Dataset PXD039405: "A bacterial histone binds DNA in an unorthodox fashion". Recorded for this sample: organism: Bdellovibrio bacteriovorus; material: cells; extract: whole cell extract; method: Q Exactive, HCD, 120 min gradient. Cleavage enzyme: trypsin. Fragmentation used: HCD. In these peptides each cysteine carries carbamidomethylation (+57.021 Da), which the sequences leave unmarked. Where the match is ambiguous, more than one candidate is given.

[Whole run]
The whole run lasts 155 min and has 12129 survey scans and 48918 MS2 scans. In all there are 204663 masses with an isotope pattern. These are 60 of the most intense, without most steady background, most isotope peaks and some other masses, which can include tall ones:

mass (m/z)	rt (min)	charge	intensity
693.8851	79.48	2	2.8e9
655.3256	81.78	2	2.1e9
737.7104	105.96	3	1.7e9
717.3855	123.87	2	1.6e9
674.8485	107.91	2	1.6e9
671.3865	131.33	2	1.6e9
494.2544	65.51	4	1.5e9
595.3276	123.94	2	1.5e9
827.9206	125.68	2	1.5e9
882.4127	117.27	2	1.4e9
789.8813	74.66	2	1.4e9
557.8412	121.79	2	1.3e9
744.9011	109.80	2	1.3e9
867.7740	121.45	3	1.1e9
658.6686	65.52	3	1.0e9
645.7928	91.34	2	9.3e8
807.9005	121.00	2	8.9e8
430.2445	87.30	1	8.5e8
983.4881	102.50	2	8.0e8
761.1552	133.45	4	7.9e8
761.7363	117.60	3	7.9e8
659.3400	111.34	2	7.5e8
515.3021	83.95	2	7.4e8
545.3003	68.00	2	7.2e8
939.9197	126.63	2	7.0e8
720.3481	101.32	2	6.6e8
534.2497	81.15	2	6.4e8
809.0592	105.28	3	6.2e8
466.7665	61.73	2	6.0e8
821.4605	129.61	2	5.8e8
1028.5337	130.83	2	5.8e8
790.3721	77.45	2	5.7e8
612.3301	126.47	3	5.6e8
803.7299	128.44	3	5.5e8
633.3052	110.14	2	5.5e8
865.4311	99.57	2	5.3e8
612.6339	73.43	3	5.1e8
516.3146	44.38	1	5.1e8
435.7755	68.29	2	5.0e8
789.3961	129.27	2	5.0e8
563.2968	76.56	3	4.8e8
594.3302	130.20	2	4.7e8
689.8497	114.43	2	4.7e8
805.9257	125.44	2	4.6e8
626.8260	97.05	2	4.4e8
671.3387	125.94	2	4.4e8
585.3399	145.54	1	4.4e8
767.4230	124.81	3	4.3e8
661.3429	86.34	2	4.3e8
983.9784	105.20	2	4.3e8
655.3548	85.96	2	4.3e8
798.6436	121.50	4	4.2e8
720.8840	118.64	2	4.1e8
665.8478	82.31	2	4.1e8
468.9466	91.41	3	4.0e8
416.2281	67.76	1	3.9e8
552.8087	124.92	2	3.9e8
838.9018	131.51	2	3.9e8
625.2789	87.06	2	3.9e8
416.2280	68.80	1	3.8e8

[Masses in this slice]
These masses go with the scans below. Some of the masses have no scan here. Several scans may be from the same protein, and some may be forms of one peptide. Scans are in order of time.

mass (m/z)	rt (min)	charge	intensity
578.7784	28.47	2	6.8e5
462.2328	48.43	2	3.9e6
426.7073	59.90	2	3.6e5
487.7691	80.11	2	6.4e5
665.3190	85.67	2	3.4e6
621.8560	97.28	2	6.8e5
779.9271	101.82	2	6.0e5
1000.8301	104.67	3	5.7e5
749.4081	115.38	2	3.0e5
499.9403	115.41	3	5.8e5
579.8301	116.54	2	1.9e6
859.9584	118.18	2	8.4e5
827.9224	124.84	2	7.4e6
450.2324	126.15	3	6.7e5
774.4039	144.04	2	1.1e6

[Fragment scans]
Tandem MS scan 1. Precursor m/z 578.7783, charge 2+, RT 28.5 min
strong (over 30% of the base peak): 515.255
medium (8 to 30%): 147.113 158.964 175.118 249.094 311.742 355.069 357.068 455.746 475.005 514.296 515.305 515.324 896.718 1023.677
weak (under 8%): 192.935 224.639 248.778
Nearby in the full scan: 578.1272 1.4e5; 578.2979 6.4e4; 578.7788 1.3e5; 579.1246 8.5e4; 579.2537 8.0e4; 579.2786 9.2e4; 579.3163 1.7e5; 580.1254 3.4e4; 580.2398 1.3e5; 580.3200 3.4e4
Fragment assignments: no ion series assigned
Possible peptides: unassigned

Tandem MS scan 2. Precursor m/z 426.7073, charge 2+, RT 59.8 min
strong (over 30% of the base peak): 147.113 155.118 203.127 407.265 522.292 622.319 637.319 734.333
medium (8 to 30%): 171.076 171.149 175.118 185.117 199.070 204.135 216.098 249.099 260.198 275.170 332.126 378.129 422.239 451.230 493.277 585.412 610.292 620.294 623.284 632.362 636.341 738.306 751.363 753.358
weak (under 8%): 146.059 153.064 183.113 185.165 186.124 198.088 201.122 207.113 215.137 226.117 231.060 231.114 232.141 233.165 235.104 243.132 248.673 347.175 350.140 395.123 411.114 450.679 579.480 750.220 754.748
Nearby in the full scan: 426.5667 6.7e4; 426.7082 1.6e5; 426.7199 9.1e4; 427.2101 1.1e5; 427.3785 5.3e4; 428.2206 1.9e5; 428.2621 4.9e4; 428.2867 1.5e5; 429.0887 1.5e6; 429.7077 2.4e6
Fragment assignments: y1 +K = 147.113, y2 +L = 260.198, y3 +F = 407.265, y4 +D = 522.292, y5 +D = 637.319, b2 +NT = 216.098, y5-NH3 = 620.294, b2-H2O = 198.088, b2-NH3 = 199.070, int(DDF) = 378.129
Possible peptides:
#1 NTDDFLK (very high, 98%)
Likely interfering peptide: VMEAFAGK, charge 2, m/z 426.72; its peaks: y2 = 204.135, b2 = 231.114, y3 = 275.170, y4 = 422.239, y5 = 493.277, y6 = 622.319, y7 = 753.358

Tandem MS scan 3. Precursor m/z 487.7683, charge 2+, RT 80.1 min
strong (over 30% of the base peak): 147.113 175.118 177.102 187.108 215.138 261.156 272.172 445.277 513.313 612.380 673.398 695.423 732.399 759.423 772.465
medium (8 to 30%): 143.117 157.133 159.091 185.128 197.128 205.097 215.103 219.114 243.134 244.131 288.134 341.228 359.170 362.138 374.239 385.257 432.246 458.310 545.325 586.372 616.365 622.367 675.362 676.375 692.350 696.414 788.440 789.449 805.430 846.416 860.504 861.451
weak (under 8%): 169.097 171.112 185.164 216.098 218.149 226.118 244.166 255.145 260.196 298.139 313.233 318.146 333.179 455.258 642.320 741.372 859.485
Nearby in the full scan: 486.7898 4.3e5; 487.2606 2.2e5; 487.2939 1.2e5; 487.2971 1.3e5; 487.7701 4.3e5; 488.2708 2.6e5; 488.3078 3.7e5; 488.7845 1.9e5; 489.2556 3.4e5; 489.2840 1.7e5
Fragment assignments: y1 +K = 147.113, y2 +N = 261.156, y3 +L = 374.239, y4 +A = 445.277, y6 +TW = 732.399, y7 +E = 861.451, b2 +LE = 243.134, y2-NH3 = 244.131, a2 = 215.138, int(TWA) = 359.170, Imm-W = 159.091
Possible peptides:
#1 LETWALNK (very high, 99%)

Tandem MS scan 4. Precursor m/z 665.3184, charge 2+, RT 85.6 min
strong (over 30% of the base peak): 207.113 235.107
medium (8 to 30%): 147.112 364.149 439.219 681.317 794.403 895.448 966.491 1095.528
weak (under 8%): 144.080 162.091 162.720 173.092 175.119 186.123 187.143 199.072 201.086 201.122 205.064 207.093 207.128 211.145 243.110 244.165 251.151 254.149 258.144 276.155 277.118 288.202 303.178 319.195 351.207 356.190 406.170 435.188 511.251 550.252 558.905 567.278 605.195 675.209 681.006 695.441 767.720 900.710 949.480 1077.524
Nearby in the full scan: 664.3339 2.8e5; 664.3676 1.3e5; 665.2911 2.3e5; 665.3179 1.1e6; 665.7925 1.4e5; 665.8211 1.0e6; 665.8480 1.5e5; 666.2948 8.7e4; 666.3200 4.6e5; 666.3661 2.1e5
Fragment assignments: y1 +K = 147.112, y2 +E = 276.155, y3 +Y = 439.219, y4 +Q = 567.278, y5 +N = 681.317, y6 +L = 794.403, y7 +T = 895.448, y8 +A = 966.491, y9 +E = 1095.528, b2 +SF = 235.107, b3 +E = 364.149, b4 +A = 435.188, y2-H2O = 258.144, y4-NH3 = 550.252, y9-H2O = 1077.524, a2 = 207.113, int(AT) = 173.092, int(EA) = 201.086, int(NQ) = 243.110, int(FE) = 277.118, int(LNQ) = 356.190, int(NQY) = 406.170
Possible peptides:
#1 SFEATLNQYEK (very high, 99%)

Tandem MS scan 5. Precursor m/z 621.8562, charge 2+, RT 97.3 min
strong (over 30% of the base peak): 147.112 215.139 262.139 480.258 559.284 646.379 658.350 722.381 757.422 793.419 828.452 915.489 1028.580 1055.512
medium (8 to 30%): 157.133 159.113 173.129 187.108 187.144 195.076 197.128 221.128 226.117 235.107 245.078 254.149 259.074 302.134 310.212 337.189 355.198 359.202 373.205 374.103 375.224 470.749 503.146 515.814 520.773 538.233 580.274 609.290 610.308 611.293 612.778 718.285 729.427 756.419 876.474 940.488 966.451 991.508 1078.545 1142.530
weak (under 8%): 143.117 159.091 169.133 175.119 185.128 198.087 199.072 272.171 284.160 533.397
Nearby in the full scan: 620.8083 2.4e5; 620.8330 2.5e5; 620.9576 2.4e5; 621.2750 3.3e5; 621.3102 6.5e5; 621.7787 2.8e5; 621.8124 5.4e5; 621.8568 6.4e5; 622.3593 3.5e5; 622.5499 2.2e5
Fragment assignments: y1 +R = 175.119, y2 +P = 272.171, y3 +S = 359.202, y5 +AE = 559.284, y6 +V = 658.350, y7 +V = 757.422, y8 +A = 828.452, y9 +S = 915.489, y10 +L = 1028.580, b2 +LT = 215.139, b2-H2O = 197.128, b3-H2O = 310.212, a2 = 187.144, int(TLSA) = 373.205
Possible peptides:
#1 LTLSAVVAESPR (very high, 99%)
Likely interfering peptide: VSDFM(+15.99)SALLDK, charge 2, m/z 621.31; its peaks: y1 = 147.112, b2 = 187.108, y2 = 262.139, b3 = 302.134, y3 = 375.224, y6 = 646.379, y9 = 1055.512

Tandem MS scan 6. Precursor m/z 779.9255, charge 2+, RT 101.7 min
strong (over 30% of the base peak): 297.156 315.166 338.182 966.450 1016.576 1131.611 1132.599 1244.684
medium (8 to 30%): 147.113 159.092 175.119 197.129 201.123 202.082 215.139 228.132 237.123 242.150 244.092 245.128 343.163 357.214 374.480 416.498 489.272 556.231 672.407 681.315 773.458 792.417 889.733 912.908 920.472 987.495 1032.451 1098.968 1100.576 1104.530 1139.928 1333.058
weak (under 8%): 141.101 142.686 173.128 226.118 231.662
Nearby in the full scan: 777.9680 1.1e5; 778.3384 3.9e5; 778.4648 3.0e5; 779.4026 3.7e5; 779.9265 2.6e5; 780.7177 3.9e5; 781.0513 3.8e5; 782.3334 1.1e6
Fragment assignments: y1 +K = 147.113, y6 = 672.407, y7 +T = 773.458, y10 +GSV = 1016.576, y11 +D = 1131.611, y12 +I = 1244.684, b2 +NS = 202.082, b3 +L = 315.166, y3-NH3 = 357.214, b3-H2O = 297.156, int(SL-CO) = 173.128, int(SL) = 201.123, int(QL) = 242.150
Possible peptides:
#1 NSLIDGSVTGQLQVK (very high, 99%)

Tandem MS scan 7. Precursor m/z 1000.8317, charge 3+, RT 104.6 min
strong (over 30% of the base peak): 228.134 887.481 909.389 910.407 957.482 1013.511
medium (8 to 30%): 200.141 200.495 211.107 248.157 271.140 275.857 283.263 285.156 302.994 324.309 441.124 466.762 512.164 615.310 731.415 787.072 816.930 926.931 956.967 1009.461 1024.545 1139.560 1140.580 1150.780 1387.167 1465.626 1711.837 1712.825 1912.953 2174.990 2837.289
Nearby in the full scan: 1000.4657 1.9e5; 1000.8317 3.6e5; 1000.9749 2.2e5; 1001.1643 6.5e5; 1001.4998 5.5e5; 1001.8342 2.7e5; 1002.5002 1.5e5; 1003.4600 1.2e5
Fragment assignments: y2 +TK = 248.157, y9 = 887.481, y10 +H = 1024.545, y16 = 1712.825, y18 +SL = 1912.953, y18++ = 956.967, y19++ +I = 1013.511, y26++ = 1387.167, b2 +VQ = 228.134, b3 +G = 285.156, y22-H2O++ = 1139.560, b2-NH3 = 211.107, b27-NH3 = 2837.289, a2 = 200.141, int(NGV) = 271.140
Possible peptides:
#1 VQGEYQNGVISLSEMQVNHPAGEATLTK (high, 90%)

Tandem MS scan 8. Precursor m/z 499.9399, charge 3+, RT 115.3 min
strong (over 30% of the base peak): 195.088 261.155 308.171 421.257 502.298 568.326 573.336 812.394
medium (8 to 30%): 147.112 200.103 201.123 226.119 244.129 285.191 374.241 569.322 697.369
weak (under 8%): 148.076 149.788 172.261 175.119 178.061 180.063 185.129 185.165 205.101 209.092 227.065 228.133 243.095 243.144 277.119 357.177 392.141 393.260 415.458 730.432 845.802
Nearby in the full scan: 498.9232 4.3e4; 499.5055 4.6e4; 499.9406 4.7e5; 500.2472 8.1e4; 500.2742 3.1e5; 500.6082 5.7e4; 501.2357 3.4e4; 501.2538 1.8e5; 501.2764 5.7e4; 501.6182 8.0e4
Fragment assignments: y1 +K = 147.112, y2 +N = 261.155, y3 +I = 374.241, y5 +GA = 502.298, y6 +A = 573.336, b2 +GH = 195.088, b3 +L = 308.171, b4 +I = 421.257, b5 +F = 568.326, b6 +E = 697.369, b7 +D = 812.394, y2-H2O = 243.144, y2-NH3 = 244.129, a4 = 393.260, int(IA) = 185.129, int(AGA) = 200.103, int(IN) = 228.133, int(FE) = 277.119, int(DIAG) = 357.177
Possible peptides:
#1 GHLIFEDIAGAINK (very high, 99%)

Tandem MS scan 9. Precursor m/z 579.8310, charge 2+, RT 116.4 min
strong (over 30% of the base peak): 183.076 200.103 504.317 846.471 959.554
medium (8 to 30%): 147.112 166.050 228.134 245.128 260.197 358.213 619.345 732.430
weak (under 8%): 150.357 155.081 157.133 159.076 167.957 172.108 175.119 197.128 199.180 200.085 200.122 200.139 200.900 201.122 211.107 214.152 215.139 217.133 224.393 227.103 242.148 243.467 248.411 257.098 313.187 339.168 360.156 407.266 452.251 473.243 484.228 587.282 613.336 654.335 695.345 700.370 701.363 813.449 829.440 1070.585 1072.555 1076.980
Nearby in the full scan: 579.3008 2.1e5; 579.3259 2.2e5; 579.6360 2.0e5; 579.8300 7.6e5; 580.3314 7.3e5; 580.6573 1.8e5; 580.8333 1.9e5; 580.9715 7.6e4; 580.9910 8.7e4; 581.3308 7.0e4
Fragment assignments: y1 +K = 147.112, y2 +L = 260.197, y3 +F = 407.266, y4 +P = 504.317, y5 +D = 619.345, y6 +I = 732.430, y7 +N = 846.471, y8 +I = 959.554, b2 +AQ = 200.103, b3 +I = 313.187, y7-NH3 = 829.440, y9-NH3 = 1070.585, b2-NH3 = 183.076, a2 = 172.108, int(IN-CO) = 200.139, int(PF-CO) = 217.133, int(IN) = 228.134, int(QI) = 242.148, int(PF) = 245.128, int(PFL) = 358.213, int(DPF) = 360.156, int(IDPF) = 473.243
Possible peptides:
#1 AQINIDPFLK (very high, 99%)

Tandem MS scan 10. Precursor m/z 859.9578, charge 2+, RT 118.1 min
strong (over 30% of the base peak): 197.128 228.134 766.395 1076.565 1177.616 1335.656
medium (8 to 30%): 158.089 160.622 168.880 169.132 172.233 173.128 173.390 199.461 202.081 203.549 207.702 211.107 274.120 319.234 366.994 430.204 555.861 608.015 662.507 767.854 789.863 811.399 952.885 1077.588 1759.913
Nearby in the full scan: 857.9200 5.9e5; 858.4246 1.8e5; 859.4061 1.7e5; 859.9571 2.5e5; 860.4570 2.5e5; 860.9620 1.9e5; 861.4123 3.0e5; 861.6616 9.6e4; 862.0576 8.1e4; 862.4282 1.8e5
Fragment assignments: y10 = 1076.565, y11 +T = 1177.616, b2 +IN = 228.134, b2-NH3 = 211.107
Possible peptides:
#1 INSNITGNLNFAAELK (low, 60%)
#2 another sequence or form (low, 40%)

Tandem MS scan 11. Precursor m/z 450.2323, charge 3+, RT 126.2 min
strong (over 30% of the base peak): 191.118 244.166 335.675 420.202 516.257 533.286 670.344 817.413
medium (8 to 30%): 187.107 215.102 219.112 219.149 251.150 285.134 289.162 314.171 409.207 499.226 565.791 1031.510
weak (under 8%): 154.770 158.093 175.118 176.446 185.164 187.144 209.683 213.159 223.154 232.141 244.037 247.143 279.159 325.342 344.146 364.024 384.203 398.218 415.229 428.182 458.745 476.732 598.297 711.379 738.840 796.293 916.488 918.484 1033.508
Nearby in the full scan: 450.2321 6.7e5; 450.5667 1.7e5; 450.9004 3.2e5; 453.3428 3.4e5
Fragment assignments: y1 +R = 175.118, y2 +G = 232.141, y3 +G = 289.162, y4 +M = 420.202, y5 +L = 533.286, y6 +H = 670.344, y6++ = 335.675, y7 +F = 817.413, y7++ = 409.207, y8 +V = 916.488, y8++ = 458.745, y9 +D = 1031.510, y9++ = 516.257, y10++ +V = 565.791, b2 +AF = 219.112, y1-NH3 = 158.093, a2 = 191.118, int(VD-CO) = 187.107, int(VD) = 215.102, int(FV-CO) = 219.149, int(HL-CO) = 223.154, int(FV) = 247.143, int(HL) = 251.150, int(FH) = 285.134, int(VDV) = 314.171, int(VFH) = 384.203, int(FHL) = 398.218, int(DVFH) = 499.226
Possible peptides:
#1 AFVDVFHLMGGR (very high, 99%)

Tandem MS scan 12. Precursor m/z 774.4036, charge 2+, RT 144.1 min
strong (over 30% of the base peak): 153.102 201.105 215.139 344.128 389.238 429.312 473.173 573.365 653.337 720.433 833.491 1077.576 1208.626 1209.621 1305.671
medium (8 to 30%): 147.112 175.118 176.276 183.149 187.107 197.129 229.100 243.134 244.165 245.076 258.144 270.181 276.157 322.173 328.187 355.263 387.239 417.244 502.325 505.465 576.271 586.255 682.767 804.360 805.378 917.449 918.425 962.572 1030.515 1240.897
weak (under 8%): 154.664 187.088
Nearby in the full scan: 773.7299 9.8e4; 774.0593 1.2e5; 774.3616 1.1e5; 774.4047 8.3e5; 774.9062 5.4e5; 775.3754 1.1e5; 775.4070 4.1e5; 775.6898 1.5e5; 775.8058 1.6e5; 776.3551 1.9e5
Fragment assignments: y1 +K = 147.112, y2 +E = 276.157, y3 +L = 389.238, y4 +I = 502.325, y5 +A = 573.365, y6 +F = 720.433, y8 +EI = 962.572, y9 +D = 1077.576, y10 +M = 1208.626, y11 +P = 1305.671, y11++ = 653.337, b2 +EL = 243.134, b5 +PMD = 586.255, y2-H2O = 258.144, b3-H2O = 322.173, a2 = 215.139, int(PM-CO) = 201.105, int(PM) = 229.100, int(DE) = 245.076, int(PMD) = 344.128, int(PMDE) = 473.173, y10 isotope = 1209.621
Possible peptides:
#1 ELPMDEIFAILEK (very high, 99%)

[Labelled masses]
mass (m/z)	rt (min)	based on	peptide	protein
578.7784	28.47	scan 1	unknown	-
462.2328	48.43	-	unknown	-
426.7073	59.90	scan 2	NTDDFLK	Uncharacterized protein (A0A1Z3N8R1)
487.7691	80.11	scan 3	LETWALNK	Translocation and assembly module TamB C-terminal domain-containing protein (Q6MKB2)
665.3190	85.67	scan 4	SFEATLNQYEK	Uncharacterized protein (A0A1Z3N8R1)
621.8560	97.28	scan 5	LTLSAVVAESPR	Translocation and assembly module TamB C-terminal domain-containing protein (Q6MKB2)
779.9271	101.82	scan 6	NSLIDGSVTGQLQVK	Translocation and assembly module TamB C-terminal domain-containing protein (Q6MKB2)
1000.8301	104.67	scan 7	VQGEYQNGVISLSEMQVNHPAGEATLTK	Translocation and assembly module TamB C-terminal domain-containing protein (Q6MKB2)
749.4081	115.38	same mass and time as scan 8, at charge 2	GHLIFEDIAGAINK	Translocation and assembly module TamB C-terminal domain-containing protein (Q6MKB2)
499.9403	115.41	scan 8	GHLIFEDIAGAINK	Translocation and assembly module TamB C-terminal domain-containing protein (Q6MKB2)
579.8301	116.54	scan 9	AQINIDPFLK	Translocation and assembly module TamB C-terminal domain-containing protein (Q6MKB2)
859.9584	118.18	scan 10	INSNITGNLNFAAELK (uncertain)	Translocation and assembly module TamB C-terminal domain-containing protein (Q6MKB2), if the peptide is right
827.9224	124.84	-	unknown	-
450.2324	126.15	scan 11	AFVDVFHLMGGR	Translocation and assembly module TamB C-terminal domain-containing protein (Q6MKB2)
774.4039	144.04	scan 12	ELPMDEIFAILEK	Translocation and assembly module TamB C-terminal domain-containing protein (Q6MKB2)

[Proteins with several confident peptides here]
- Scans 2 and 4: 2 peptides of Uncharacterized protein (B9G79_09905, A0A1Z3N8R1). These scans cover residues 20-26 and 54-64 of its 136 residues.
- Scans 3, 5, 6, 7, 8, 9, 11 and 12: 8 peptides of Translocation and assembly module TamB C-terminal domain-containing protein (Bd2494, Q6MKB2). These scans cover residues 30-37, 91-124, 131-143, 319-346, 540-553 and 1080-1094 of its 1322 residues. Scan 10 may belong here too.